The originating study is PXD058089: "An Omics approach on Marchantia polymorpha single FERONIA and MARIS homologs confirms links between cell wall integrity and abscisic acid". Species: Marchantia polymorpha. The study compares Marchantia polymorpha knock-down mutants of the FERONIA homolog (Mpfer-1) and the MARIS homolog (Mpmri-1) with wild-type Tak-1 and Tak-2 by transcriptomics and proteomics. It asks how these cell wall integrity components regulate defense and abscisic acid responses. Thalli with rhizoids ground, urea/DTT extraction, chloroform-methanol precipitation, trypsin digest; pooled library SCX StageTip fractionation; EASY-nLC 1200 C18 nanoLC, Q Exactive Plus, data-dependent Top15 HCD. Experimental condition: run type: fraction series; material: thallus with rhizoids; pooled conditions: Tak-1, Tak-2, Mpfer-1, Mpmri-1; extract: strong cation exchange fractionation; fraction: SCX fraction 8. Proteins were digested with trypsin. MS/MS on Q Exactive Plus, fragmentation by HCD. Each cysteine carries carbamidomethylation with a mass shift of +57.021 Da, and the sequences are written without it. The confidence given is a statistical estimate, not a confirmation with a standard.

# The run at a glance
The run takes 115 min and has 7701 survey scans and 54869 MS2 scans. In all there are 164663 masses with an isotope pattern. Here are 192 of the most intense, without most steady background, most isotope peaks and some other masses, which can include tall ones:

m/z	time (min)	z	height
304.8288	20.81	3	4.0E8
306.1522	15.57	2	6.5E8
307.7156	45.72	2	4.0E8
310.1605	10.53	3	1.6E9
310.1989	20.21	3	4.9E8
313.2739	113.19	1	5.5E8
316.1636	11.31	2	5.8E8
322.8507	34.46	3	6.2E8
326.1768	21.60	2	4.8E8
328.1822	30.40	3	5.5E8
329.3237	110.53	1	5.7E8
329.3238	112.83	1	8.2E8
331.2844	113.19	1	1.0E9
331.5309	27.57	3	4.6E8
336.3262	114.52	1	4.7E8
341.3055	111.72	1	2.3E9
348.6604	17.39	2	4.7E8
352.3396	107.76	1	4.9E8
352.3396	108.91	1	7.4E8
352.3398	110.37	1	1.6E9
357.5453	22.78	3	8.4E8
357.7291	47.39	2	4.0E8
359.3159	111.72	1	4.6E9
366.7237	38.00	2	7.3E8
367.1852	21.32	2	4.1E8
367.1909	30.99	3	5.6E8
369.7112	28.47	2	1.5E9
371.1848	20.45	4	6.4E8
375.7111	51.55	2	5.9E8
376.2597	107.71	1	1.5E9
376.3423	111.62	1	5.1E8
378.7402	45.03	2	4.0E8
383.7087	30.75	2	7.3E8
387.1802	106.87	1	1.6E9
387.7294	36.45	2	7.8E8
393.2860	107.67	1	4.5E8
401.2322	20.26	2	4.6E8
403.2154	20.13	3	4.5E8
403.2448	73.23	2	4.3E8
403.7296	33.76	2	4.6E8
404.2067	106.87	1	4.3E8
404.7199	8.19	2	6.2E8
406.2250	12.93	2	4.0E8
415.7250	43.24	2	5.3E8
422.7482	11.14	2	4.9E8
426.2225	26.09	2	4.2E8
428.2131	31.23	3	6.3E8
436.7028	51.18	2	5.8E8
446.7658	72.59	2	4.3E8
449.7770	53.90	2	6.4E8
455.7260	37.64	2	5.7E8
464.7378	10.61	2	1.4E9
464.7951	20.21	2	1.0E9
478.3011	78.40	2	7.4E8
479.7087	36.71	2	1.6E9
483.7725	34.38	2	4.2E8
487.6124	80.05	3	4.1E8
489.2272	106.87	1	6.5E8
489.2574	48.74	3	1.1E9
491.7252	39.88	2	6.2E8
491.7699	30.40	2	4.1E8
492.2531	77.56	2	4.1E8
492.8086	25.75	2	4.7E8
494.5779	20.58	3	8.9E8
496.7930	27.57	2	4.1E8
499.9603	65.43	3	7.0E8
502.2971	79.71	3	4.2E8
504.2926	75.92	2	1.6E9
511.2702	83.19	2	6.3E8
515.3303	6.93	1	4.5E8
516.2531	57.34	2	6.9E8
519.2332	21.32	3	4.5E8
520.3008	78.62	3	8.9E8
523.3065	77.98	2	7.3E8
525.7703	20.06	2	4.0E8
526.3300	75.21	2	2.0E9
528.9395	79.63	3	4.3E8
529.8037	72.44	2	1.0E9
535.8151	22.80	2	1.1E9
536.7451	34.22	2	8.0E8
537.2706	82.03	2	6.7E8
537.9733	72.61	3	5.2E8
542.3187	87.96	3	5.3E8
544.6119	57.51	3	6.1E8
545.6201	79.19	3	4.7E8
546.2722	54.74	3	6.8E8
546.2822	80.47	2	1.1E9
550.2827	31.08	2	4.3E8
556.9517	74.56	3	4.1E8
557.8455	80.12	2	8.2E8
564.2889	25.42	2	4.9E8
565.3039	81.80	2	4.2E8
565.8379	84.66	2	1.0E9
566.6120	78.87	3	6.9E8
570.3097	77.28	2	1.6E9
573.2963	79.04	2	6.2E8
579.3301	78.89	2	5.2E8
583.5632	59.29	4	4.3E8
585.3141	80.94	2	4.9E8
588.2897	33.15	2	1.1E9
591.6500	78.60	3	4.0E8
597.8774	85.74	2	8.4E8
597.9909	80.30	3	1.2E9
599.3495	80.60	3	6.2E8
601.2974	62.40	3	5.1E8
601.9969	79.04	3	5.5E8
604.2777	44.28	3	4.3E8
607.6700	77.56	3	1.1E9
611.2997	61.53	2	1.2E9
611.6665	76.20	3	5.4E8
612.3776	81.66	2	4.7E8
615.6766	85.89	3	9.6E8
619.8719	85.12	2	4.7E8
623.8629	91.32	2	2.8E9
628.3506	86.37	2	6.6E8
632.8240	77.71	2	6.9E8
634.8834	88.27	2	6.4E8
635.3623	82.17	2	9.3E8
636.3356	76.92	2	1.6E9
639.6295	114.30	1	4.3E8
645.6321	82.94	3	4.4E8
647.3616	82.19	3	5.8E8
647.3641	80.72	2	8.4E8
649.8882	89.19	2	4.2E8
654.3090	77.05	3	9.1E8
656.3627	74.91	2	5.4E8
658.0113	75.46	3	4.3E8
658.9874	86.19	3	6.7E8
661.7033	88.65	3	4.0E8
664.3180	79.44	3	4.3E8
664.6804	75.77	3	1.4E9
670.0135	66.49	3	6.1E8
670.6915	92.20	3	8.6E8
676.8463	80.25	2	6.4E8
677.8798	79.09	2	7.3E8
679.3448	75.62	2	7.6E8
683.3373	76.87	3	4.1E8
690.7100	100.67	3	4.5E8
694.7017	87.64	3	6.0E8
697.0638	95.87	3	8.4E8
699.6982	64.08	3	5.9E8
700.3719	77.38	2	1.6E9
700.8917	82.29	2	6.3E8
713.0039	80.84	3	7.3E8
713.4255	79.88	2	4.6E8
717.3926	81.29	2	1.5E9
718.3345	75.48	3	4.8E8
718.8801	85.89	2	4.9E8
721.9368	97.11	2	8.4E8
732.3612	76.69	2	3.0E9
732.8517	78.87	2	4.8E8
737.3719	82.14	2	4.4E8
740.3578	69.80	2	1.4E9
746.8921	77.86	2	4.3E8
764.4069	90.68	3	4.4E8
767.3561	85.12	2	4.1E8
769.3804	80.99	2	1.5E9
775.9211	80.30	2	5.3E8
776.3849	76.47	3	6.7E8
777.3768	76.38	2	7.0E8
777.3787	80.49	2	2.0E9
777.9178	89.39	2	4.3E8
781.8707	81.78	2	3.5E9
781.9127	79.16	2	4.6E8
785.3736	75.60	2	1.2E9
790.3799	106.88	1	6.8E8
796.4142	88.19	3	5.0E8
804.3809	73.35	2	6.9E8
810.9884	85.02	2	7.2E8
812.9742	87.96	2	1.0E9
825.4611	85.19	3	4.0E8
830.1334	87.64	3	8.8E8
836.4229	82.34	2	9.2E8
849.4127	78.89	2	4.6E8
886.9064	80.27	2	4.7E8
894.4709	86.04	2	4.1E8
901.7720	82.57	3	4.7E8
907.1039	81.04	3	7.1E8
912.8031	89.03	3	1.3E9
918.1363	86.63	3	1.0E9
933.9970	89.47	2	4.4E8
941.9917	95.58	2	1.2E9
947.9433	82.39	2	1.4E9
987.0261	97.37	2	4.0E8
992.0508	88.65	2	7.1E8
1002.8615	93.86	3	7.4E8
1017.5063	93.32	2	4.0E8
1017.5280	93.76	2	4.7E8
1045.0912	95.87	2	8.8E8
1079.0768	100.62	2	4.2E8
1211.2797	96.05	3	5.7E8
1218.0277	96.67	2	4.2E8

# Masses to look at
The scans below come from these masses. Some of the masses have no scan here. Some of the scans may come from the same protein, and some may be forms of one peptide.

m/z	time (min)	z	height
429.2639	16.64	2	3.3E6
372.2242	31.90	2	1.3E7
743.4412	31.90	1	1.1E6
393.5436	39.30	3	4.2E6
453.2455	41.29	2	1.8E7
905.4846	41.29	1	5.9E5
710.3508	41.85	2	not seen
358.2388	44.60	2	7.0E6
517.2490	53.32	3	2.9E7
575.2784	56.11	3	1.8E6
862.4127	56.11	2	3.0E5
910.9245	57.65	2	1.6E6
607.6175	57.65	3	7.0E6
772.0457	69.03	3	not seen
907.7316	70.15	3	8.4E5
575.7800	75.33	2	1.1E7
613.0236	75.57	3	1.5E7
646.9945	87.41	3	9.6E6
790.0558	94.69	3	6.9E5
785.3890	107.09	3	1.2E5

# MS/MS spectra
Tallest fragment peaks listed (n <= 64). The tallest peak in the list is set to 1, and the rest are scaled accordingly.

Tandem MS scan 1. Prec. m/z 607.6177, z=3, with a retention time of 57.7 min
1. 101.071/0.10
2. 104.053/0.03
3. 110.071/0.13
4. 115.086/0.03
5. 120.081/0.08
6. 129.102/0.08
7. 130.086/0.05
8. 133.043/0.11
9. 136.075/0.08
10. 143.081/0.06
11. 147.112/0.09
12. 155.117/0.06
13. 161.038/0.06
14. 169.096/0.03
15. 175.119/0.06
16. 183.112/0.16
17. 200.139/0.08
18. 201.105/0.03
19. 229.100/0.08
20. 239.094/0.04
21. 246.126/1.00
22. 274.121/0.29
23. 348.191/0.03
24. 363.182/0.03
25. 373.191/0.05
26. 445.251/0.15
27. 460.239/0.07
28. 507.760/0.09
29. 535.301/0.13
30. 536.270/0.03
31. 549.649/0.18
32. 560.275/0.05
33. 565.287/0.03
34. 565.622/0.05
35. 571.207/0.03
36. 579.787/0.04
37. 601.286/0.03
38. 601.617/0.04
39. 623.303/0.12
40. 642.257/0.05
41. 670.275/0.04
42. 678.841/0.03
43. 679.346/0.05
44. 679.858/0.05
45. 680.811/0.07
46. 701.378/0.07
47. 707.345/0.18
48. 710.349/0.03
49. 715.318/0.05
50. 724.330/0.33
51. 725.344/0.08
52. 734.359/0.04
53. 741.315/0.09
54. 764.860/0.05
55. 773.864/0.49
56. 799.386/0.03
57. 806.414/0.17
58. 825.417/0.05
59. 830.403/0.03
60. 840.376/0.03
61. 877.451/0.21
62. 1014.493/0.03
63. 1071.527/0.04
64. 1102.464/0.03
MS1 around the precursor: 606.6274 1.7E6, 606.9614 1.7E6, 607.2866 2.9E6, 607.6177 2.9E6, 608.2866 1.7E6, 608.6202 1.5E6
Assignments: 175.119 [y1], 445.251 [y4], 560.275 [y5], 707.345 [y6], 806.414 [y7], 877.451 [y8], 507.760 [y9^2+], 1071.527 [y10], 536.270 [y10^2+], 579.787 [y11^2+], 623.303 [y12^2+], 680.811 [y13^2+], 724.330 [y14^2+], 773.864 [y15^2+], 830.403 [y16^2+], 274.121 [b2], 373.191 [b3], 715.318 [y14-H2O^2+], 764.860 [y15-H2O^2+], 133.043 [a1], 246.126 [a2], 601.286 [parent-H2O^3+], 601.617 [parent-NH3^3+], 110.071 [immonium H], 120.081 [immonium F]
Sequence: CIVSDSSGHAVFDGNVR with an M+1 precursor
Confidence in the match: 99%
Alternatives: none
Source protein: Uncharacterized protein (AXG93_4123s1070, A0A176WM06)

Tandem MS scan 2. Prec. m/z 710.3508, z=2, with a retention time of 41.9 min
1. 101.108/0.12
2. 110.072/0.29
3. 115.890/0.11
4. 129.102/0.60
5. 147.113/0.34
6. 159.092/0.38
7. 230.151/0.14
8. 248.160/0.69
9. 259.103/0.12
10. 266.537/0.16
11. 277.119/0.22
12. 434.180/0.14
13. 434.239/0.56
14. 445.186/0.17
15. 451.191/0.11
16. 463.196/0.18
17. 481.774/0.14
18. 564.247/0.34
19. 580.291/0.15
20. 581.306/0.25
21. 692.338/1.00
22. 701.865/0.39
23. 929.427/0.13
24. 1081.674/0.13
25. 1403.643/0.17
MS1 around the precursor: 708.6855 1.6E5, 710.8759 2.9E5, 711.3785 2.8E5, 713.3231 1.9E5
Assignments: none made
Sequence: no confident match

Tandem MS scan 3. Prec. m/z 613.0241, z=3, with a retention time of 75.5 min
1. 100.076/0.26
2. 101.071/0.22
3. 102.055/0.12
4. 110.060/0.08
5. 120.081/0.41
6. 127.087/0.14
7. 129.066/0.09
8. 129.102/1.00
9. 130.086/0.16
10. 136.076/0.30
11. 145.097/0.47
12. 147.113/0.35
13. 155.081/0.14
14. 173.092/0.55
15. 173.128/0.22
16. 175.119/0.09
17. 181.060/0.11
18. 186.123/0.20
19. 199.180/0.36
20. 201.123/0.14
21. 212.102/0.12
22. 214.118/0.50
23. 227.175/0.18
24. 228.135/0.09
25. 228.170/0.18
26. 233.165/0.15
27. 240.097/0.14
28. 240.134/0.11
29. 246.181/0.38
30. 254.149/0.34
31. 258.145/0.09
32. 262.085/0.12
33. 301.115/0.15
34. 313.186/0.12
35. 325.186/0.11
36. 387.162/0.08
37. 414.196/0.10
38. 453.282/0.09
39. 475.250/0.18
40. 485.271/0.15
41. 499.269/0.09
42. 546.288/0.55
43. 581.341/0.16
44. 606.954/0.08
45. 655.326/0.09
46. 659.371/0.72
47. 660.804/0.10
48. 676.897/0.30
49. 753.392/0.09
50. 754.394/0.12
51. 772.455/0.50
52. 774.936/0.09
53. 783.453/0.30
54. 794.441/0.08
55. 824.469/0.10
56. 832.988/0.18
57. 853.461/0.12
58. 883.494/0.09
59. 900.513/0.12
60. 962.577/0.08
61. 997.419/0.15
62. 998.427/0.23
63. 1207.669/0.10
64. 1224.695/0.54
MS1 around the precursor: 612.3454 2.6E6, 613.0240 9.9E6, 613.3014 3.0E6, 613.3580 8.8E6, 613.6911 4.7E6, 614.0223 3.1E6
Assignments: 147.113 [y1], 246.181 [y2], 475.250 [y4], 546.288 [y5], 659.371 [y6], 772.455 [y7], 900.513 [y8], 1224.695 [y11], 676.897 [y12^2+], 783.453 [y14^2+], 832.988 [y15^2+], 173.092 [b2], 485.271 [b5], 824.469 [b8], 129.102 [y1-H2O], 130.086 [y1-NH3], 228.170 [y2-H2O], 883.494 [y8-NH3], 1207.669 [y11-NH3], 774.936 [y14-NH3^2+], 155.081 [b2-H2O], 254.149 [b3-H2O], 145.097 [a2], 173.128 [int. TV-CO], 186.123 [int. VN-CO], 199.180 [int. II-CO], 201.123 [int. TV], 212.102 [int. PN], 214.118 [int. VN], 227.175 [int. II], 228.135 [int. NL], 301.115 [int. AND], 313.186 [int. VNV], 325.186 [int. PNL], 414.196 [int. IAND], 453.282 [int. KPNL], 101.071 [immonium Q]
Sequence: ATVNVKPNLQIIANDVK
Confidence in the match: 99%
Alternatives: none
Source protein: Uncharacterized protein (AXG93_4123s1070, A0A176WM06)

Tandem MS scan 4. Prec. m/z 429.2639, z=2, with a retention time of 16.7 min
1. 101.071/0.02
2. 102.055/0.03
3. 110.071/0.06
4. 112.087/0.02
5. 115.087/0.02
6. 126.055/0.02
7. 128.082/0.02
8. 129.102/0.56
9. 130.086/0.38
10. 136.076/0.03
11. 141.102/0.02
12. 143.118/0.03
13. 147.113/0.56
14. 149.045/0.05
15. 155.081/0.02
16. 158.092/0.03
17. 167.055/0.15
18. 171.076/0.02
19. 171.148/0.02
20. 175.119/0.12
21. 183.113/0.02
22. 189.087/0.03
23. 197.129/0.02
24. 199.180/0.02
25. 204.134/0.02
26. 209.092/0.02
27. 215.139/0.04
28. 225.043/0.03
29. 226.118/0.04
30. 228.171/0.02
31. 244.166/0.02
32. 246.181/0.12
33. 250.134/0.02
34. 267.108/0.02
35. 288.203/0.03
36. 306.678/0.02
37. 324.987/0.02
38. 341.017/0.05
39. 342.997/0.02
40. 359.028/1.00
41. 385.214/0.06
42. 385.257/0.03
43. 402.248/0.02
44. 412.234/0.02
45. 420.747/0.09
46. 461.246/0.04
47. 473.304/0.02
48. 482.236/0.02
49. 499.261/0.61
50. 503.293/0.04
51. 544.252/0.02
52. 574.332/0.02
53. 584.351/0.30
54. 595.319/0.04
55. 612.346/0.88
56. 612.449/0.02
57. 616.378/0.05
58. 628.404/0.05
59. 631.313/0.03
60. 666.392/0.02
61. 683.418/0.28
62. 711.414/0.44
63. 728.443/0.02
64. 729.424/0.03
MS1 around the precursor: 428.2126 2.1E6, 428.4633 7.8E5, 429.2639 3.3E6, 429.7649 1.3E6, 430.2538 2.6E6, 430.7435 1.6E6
Assignments: 147.113 [y1], 246.181 [y2], 473.304 [y4], 499.261 [b4], 250.134 [b4^2+], 612.346 [b5], 306.678 [b5^2+], 711.414 [b6], 129.102 [y1-H2O], 130.086 [y1-NH3], 228.171 [y2-H2O], 482.236 [b4-NH3], 595.319 [b5-NH3], 584.351 [a5], 683.418 [a6], 420.747 [parent-NH3^2+], 102.055 [immonium E], 112.087 [immonium R-NH3]
Sequence: RVENLVK
Confidence in the match: 98%
Alternatives: none
Source protein: Uncharacterized protein (AXG93_4123s1070, A0A176WM06)

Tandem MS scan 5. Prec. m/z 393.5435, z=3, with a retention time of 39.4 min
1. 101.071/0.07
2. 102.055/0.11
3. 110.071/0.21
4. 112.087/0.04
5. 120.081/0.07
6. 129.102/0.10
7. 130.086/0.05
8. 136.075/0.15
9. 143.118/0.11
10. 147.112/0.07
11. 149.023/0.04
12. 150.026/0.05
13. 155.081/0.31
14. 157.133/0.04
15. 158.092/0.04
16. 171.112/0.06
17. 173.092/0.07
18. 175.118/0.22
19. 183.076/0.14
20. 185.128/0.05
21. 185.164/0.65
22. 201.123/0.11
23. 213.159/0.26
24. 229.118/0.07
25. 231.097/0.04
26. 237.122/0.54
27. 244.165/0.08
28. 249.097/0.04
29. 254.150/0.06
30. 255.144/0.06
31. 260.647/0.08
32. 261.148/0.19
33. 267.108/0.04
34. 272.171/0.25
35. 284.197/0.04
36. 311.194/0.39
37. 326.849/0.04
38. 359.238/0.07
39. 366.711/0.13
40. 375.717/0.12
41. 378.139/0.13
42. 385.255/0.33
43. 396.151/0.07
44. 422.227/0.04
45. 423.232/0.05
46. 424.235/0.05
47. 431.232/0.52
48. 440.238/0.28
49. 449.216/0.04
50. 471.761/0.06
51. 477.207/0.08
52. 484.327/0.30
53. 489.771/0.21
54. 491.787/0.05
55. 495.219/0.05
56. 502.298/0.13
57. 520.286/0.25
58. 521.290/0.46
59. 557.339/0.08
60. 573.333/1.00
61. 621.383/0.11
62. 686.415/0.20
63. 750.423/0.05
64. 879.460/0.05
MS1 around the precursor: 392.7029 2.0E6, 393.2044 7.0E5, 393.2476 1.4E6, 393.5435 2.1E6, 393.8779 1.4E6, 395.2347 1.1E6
Assignments: 175.118 [y1], 272.171 [y2], 385.255 [y3], 484.327 [y4], 621.383 [y5], 311.194 [y5^2+], 750.423 [y6], 375.717 [y6^2+], 879.460 [y7], 440.238 [y7^2+], 489.771 [y8^2+], 326.849 [y8^3+], 158.092 [y1-NH3], 255.144 [y2-NH3], 366.711 [y6-H2O^2+], 431.232 [y7-H2O^2+], 183.076 [b2-H2O], 102.055 [a1], 173.092 [a2], 378.139 [int. EEH-H2O], 396.151 [int. EEH], 495.219 [int. VEEH], 110.071 [immonium H], 112.087 [immonium R-NH3]
Sequence: EAVEEHVLPR
Confidence in the match: 99%
Alternatives: none
Source protein: Uncharacterized protein (AXG93_4123s1070, A0A176WM06)

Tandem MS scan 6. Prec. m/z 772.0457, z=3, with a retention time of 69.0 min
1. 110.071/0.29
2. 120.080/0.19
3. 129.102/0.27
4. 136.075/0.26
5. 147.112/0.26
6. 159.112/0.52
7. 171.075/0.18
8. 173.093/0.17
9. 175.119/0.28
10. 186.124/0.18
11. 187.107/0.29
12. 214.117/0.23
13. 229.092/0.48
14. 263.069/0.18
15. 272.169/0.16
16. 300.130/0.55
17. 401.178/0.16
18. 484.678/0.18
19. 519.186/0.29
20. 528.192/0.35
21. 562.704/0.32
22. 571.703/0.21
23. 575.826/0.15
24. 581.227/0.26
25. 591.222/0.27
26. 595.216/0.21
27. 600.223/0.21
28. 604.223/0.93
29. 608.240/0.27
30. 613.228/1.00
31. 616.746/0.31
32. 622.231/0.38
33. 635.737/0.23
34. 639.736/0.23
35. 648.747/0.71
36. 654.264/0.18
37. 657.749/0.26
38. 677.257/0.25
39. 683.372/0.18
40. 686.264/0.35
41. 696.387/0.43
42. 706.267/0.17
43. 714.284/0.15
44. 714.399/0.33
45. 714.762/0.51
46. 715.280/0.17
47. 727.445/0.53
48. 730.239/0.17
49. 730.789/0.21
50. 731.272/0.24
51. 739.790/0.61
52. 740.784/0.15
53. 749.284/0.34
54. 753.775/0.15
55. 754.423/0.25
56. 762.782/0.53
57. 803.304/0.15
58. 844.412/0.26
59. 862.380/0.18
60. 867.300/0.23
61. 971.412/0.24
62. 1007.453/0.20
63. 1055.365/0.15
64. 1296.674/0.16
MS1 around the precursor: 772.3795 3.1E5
Assignments: none made
Sequence: unknown

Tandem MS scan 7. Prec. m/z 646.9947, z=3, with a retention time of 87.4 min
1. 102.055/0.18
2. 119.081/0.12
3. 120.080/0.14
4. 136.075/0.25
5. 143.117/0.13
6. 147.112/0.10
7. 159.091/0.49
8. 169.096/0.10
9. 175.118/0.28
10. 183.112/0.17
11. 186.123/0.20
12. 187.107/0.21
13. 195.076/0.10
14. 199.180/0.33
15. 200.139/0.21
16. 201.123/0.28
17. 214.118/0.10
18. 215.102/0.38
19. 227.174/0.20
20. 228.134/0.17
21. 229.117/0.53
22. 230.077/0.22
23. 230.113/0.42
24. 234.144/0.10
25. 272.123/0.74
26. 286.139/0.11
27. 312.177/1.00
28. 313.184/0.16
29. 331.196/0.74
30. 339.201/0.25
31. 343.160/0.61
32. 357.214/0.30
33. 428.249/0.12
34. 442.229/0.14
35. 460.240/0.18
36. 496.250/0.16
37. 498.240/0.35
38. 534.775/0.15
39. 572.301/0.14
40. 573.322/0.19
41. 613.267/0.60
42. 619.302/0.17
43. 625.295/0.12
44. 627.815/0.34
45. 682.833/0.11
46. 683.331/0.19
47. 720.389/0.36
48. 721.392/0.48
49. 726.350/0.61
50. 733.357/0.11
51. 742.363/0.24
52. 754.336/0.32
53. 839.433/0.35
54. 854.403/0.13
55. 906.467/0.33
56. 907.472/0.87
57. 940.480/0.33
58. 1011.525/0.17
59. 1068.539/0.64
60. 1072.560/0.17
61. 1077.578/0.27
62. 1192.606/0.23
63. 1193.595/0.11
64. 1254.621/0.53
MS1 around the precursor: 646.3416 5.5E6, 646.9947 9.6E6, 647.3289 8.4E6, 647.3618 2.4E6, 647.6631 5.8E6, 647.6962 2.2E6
Assignments: 175.118 [y1], 312.177 [y2], 498.240 [y4], 613.267 [y5], 726.350 [y6], 839.433 [y7], 940.480 [y8], 1011.525 [y9], 1068.539 [y10], 534.775 [y10^2+], 1254.621 [y11], 627.815 [y11^2+], 742.363 [y13^2+], 229.117 [b2], 343.160 [b3], 619.302 [y11-NH3^2+], 682.833 [y12-H2O^2+], 683.331 [y12-NH3^2+], 733.357 [y13-H2O^2+], 854.403 [b7-NH3], 201.123 [a2], 199.180 [int. LL-CO], 200.139 [int. NL-CO], 227.174 [int. LL], 228.134 [int. NL], 230.077 [int. DN], 230.113 [int. TQ], 159.091 [immonium W]
Sequence: IDNLTQWGATLLDADHR
Confidence in the match: 99%
Alternatives: none
Source protein: PLAT domain-containing protein (AXG93_492s1090, A0A176W4K8)

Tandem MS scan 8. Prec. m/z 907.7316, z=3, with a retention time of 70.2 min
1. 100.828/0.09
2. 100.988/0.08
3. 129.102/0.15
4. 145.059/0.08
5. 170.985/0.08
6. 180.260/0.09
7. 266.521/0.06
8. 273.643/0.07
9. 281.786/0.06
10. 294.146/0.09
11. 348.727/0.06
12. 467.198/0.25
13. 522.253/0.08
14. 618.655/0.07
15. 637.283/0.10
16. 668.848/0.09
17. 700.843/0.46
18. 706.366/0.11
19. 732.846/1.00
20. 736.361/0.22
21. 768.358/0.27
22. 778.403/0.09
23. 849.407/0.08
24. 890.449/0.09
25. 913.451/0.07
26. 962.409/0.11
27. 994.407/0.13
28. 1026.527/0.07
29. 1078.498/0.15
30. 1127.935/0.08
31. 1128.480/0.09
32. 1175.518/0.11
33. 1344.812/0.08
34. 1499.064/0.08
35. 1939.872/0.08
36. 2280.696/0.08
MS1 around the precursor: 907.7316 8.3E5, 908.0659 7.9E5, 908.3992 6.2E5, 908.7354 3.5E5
Assignments: none made
Sequence: unidentified

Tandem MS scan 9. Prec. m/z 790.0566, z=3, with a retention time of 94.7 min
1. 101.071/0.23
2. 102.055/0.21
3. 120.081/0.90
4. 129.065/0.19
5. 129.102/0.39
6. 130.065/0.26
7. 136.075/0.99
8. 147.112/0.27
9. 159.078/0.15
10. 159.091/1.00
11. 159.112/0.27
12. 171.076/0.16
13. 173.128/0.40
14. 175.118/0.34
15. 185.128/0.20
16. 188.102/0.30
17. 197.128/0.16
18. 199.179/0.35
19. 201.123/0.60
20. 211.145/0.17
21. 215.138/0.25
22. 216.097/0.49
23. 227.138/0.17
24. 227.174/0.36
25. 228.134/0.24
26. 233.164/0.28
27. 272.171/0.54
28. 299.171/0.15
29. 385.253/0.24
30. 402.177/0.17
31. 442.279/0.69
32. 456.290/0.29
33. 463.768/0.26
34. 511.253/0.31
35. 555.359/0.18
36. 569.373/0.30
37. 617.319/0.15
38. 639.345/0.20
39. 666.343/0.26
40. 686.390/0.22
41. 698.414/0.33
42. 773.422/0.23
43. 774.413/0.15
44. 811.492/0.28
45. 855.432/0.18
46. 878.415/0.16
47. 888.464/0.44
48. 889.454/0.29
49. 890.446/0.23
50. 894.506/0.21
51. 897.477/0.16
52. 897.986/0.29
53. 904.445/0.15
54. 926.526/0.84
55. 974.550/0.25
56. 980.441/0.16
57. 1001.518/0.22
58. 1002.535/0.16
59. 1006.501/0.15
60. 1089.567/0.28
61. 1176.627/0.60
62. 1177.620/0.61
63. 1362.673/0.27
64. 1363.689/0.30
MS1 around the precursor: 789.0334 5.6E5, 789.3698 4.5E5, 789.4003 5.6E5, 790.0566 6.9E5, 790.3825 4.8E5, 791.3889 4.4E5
Assignments: none made
Sequence: not identified

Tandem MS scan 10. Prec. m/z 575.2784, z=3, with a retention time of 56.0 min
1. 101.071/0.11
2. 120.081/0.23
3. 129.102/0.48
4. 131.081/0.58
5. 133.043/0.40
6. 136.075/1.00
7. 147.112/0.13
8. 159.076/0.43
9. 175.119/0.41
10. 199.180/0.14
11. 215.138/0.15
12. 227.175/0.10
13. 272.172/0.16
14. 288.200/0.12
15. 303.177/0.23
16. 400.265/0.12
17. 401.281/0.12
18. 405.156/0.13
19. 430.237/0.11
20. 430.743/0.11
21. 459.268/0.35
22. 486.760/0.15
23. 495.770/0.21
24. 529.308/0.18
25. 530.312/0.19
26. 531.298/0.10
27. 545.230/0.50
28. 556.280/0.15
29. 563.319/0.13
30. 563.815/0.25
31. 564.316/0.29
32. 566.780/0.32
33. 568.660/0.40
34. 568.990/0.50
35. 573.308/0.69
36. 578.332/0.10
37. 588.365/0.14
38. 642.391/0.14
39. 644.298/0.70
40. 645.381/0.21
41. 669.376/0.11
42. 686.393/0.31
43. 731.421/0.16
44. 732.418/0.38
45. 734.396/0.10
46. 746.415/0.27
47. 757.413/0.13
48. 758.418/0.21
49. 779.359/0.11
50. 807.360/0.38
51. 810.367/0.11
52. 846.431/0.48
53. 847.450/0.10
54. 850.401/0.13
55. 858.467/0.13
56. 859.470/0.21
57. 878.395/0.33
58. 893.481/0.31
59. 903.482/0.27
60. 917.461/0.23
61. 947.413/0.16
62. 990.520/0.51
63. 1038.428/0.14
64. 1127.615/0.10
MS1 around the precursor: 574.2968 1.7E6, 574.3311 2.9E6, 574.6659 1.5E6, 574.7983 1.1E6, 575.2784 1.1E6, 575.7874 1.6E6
Assignments: 175.119 [y1], 303.177 [y3], 459.268 [y5], 573.308 [y6], 686.393 [y7], 846.431 [y8], 917.461 [y9], 545.230 [b5], 644.298 [b6], 807.360 [b7], 878.395 [b8], 1038.428 [b9], 556.280 [y6-NH3], 850.401 [a8], 133.043 [immonium C(cam)], 136.075 [immonium Y]
Sequence: RSEGDVYACLNGVGAR
Confidence in the match: 99%
Alternatives: none
Source protein: Uncharacterized protein (AXG93_4123s1070, A0A176WM06)

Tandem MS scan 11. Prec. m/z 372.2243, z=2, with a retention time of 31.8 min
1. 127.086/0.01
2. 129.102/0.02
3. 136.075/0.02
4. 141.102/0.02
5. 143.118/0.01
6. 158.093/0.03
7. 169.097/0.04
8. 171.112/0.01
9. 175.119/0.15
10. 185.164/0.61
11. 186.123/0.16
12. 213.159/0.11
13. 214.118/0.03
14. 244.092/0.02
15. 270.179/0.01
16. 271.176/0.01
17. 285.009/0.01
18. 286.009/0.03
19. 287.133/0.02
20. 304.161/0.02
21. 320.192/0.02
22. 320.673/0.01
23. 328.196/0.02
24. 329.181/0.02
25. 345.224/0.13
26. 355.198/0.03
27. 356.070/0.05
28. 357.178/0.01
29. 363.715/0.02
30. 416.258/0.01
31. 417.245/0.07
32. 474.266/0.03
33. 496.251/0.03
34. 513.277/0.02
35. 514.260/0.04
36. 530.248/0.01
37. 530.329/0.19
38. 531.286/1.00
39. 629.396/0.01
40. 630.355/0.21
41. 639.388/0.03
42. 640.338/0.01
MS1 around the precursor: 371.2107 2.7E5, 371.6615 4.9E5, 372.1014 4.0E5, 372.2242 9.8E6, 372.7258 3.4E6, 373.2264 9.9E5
Assignments: 175.119 [y1], 345.224 [y3], 474.266 [y4], 531.286 [y5], 630.355 [y6], 213.159 [b2], 270.179 [b3], 158.093 [y1-NH3], 271.176 [y2-NH3], 328.196 [y3-NH3], 513.277 [y5-H2O], 514.260 [y5-NH3], 185.164 [a2], 143.118 [int. GL-CO], 171.112 [int. GL], 244.092 [int. GEG], 357.178 [int. GEGL]
Sequence: LVGEGLR
Confidence in the match: 90%
Alternatives: none
Source protein: Uncharacterized protein (AXG93_4123s1070, A0A176WM06)

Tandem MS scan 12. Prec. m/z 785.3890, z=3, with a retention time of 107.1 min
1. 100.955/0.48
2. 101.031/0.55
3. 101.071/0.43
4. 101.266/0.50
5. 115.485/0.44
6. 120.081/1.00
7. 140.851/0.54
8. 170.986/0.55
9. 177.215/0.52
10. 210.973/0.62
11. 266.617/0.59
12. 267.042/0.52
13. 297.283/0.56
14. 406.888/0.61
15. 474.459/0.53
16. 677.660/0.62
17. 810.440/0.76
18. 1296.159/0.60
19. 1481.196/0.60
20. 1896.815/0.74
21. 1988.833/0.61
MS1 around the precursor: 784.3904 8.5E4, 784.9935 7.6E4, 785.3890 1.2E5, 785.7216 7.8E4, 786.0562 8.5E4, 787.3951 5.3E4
Assignments: none made
Sequence: unknown

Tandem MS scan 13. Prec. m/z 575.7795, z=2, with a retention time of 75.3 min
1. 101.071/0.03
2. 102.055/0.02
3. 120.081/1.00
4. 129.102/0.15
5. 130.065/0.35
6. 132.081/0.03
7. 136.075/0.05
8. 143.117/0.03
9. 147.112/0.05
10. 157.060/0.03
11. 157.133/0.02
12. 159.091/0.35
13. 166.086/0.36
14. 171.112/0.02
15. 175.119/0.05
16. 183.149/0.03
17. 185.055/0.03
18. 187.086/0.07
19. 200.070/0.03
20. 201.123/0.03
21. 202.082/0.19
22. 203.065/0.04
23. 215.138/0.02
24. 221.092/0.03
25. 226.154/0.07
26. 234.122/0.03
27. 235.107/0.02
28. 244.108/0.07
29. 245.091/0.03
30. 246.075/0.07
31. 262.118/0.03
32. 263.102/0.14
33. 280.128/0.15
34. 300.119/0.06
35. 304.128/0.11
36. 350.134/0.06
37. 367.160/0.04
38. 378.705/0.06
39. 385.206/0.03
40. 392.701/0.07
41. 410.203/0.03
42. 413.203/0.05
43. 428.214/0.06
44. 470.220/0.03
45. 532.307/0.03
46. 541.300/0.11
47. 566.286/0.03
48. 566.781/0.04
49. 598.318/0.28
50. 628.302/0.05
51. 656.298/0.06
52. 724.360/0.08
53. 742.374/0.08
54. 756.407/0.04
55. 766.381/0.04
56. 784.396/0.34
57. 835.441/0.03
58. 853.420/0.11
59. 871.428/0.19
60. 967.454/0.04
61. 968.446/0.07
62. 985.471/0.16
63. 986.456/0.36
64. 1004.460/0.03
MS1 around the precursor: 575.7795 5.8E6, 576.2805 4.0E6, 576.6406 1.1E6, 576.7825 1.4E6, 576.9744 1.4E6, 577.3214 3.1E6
Assignments: 166.086 [y1], 280.128 [y2], 367.160 [y3], 226.154 [b2], 428.214 [b4], 541.300 [b5], 598.318 [b6], 784.396 [b7], 392.701 [b7^2+], 871.428 [b8], 985.471 [b9], 262.118 [y2-H2O], 263.102 [y2-NH3], 350.134 [y3-NH3], 410.203 [b4-H2O], 766.381 [b7-H2O], 853.420 [b8-H2O], 967.454 [b9-H2O], 968.446 [b9-NH3], 756.407 [a7], 143.117 [int. LG-CO], 171.112 [int. LG], 185.055 [int. SD-H2O], 202.082 [int. SN], 203.065 [int. SD], 244.108 [int. GW], 300.119 [int. PSD], 413.203 [int. PSDL], 470.220 [int. PSDLG], 656.298 [int. PSDLGW], 120.081 [immonium F], 159.091 [immonium W]
Sequence: KPSDLGWSNF
Confidence in the match: 99%
Alternatives: none
Source protein: Uncharacterized protein (Mp_1g23280, A0AAF6ATE6)

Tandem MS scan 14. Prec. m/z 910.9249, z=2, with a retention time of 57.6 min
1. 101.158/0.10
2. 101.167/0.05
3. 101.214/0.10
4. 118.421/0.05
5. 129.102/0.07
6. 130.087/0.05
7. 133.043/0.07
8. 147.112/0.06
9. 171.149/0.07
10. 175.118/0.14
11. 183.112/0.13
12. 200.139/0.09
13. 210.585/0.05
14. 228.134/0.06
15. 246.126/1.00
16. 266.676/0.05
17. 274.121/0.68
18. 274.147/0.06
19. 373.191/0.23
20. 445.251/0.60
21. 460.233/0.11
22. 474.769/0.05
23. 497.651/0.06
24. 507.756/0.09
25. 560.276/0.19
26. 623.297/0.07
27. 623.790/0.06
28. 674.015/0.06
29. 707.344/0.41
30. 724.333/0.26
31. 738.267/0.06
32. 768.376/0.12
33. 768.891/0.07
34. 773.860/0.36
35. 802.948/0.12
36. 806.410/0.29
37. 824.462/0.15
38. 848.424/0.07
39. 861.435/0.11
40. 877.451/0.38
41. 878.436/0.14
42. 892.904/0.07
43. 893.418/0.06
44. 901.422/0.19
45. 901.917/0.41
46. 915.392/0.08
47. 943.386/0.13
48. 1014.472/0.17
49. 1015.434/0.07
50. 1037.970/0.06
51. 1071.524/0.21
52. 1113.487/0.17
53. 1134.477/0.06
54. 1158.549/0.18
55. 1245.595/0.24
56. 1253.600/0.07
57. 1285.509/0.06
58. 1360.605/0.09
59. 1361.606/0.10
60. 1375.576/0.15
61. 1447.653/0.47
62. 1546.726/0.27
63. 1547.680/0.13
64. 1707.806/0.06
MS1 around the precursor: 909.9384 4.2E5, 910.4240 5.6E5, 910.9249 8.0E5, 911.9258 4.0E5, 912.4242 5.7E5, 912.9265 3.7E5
Assignments: 175.118 [y1], 445.251 [y4], 560.276 [y5], 707.344 [y6], 806.410 [y7], 877.451 [y8], 507.756 [y9^2+], 1071.524 [y10], 1158.549 [y11], 1245.595 [y12], 623.297 [y12^2+], 1360.605 [y13], 1447.653 [y14], 724.333 [y14^2+], 1546.726 [y15], 773.860 [y15^2+], 274.121 [b2], 373.191 [b3], 943.386 [b9], 1113.487 [b11], 1375.576 [b13], 133.043 [a1], 246.126 [a2], 915.392 [a9], 901.422 [parent-H2O^2+], 901.917 [parent-NH3^2+], 1361.606 [y13 iso1]
Sequence: CIVSDSSGHAVFDGNVR with an M+1 precursor
Confidence in the match: 99%
Alternatives: none
Source protein: Uncharacterized protein (AXG93_4123s1070, A0A176WM06)

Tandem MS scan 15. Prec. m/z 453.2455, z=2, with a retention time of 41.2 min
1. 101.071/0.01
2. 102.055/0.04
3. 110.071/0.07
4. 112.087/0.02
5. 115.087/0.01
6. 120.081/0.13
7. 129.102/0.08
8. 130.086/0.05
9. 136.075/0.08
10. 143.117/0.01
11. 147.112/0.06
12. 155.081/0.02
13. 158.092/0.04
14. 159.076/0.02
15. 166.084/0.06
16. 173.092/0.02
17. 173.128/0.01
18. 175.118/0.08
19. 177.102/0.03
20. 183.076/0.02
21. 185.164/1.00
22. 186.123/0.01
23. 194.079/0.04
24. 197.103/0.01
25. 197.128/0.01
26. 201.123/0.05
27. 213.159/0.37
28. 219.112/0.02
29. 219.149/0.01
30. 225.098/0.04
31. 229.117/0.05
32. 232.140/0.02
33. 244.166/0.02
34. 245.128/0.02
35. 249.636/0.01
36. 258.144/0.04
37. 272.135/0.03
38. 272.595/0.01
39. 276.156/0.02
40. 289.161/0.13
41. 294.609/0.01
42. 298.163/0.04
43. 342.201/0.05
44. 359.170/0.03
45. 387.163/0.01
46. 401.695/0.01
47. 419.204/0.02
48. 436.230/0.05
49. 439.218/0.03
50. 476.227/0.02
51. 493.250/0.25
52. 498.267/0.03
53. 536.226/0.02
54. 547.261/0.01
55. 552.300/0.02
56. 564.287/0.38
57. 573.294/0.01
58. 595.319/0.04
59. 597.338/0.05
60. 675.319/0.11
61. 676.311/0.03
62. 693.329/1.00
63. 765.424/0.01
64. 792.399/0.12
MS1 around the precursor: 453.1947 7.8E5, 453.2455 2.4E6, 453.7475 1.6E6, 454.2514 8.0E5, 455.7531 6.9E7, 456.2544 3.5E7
Assignments: 175.118 [y1], 232.140 [y2], 289.161 [y3], 436.230 [y4], 493.250 [y5], 564.287 [y6], 693.329 [y7], 792.399 [y8], 213.159 [b2], 342.201 [b3], 158.092 [y1-NH3], 272.135 [y3-NH3], 419.204 [y4-NH3], 476.227 [y5-NH3], 547.261 [y6-NH3], 675.319 [y7-H2O], 185.164 [a2], 201.123 [int. VE-CO], 229.117 [int. VE], 102.055 [immonium E], 112.087 [immonium R-NH3], 120.081 [immonium F]
Sequence: LVEAGFGGR
Confidence in the match: 99%
Alternatives: none
Source protein: Uncharacterized protein (AXG93_4123s1070, A0A176WM06)
Apparently also in the isolation window: ERTPLPAPPPER, charge 3, m/z 453.92; its peaks: 498.267 [y4], 595.319 [y5], 597.338 [b5], 765.424 [b7]

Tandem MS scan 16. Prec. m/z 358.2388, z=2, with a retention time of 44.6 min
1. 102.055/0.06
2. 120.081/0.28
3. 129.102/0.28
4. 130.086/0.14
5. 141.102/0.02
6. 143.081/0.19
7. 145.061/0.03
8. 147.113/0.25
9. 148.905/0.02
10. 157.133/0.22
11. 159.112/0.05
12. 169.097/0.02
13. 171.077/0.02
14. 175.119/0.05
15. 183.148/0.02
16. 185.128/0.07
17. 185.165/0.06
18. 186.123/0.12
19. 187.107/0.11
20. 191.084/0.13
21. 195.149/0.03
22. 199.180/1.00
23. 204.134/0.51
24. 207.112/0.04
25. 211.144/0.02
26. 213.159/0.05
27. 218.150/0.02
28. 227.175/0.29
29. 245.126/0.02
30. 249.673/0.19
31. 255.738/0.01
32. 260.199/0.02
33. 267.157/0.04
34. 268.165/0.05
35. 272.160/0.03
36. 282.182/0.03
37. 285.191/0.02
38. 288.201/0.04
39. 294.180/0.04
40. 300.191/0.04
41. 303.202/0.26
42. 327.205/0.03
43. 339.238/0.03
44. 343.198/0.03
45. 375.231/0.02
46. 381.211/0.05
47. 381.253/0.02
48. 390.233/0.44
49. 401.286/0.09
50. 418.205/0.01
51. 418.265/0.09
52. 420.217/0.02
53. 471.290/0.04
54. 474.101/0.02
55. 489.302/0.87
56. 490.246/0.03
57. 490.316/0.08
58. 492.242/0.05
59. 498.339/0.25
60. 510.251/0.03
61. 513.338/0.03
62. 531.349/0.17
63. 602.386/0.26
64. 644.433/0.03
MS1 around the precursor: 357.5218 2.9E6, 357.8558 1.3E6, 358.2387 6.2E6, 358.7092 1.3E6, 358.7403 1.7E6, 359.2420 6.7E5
Assignments: 147.113 [y1], 204.134 [y2], 303.202 [y3], 390.233 [y4], 489.302 [y5], 602.386 [y6], 227.175 [b2], 129.102 [y1-H2O], 130.086 [y1-NH3], 186.123 [y2-H2O], 187.107 [y2-NH3], 285.191 [y3-H2O], 471.290 [y5-H2O], 199.180 [a2], 185.165 [int. LV-CO], 213.159 [int. LV], 282.182 [int. LVS-H2O], 300.191 [int. LVS], 343.198 [int. VSVG]
Sequence: LLVSVGK
Confidence in the match: 98%
Alternatives: none
Source protein: Uncharacterized protein (AXG93_4123s1070, A0A176WM06)

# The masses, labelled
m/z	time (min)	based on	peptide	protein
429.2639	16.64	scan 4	RVENLVK	Uncharacterized protein (A0A176WM06)
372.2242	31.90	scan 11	LVGEGLR	Uncharacterized protein (A0A176WM06)
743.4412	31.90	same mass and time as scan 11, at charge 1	LVGEGLR	Uncharacterized protein (A0A176WM06)
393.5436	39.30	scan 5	EAVEEHVLPR	Uncharacterized protein (A0A176WM06)
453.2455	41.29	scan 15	LVEAGFGGR	Uncharacterized protein (A0A176WM06)
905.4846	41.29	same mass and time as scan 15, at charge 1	LVEAGFGGR	Uncharacterized protein (A0A176WM06)
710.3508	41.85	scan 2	no label	-
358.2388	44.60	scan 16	LLVSVGK	Uncharacterized protein (A0A176WM06)
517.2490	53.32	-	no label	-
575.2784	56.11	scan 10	RSEGDVYACLNGVGAR	Uncharacterized protein (A0A176WM06)
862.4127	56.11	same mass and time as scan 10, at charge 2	RSEGDVYACLNGVGAR	Uncharacterized protein (A0A176WM06)
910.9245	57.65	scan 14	CIVSDSSGHAVFDGNVR with an M+1 precursor	Uncharacterized protein (A0A176WM06)
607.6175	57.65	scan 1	CIVSDSSGHAVFDGNVR with an M+1 precursor	Uncharacterized protein (A0A176WM06)
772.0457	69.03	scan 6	no label	-
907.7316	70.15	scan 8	no label	-
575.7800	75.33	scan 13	KPSDLGWSNF	Uncharacterized protein (A0AAF6ATE6)
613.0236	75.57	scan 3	ATVNVKPNLQIIANDVK	Uncharacterized protein (A0A176WM06)
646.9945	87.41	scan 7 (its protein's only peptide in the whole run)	IDNLTQWGATLLDADHR	PLAT domain-containing protein (A0A176W4K8) (rests on one peptide)
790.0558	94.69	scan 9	no label	-
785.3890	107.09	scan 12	no label	-

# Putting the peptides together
- Scans 1, 3, 4, 5, 10, 11, 14, 15 and 16: 8 peptides of Uncharacterized protein (AXG93_4123s1070, A0A176WM06). These scans cover residues 237-246, 253-268, 311-317, 381-389, 441-457, 480-496, 540-546 and 548-554 of its 571 residues.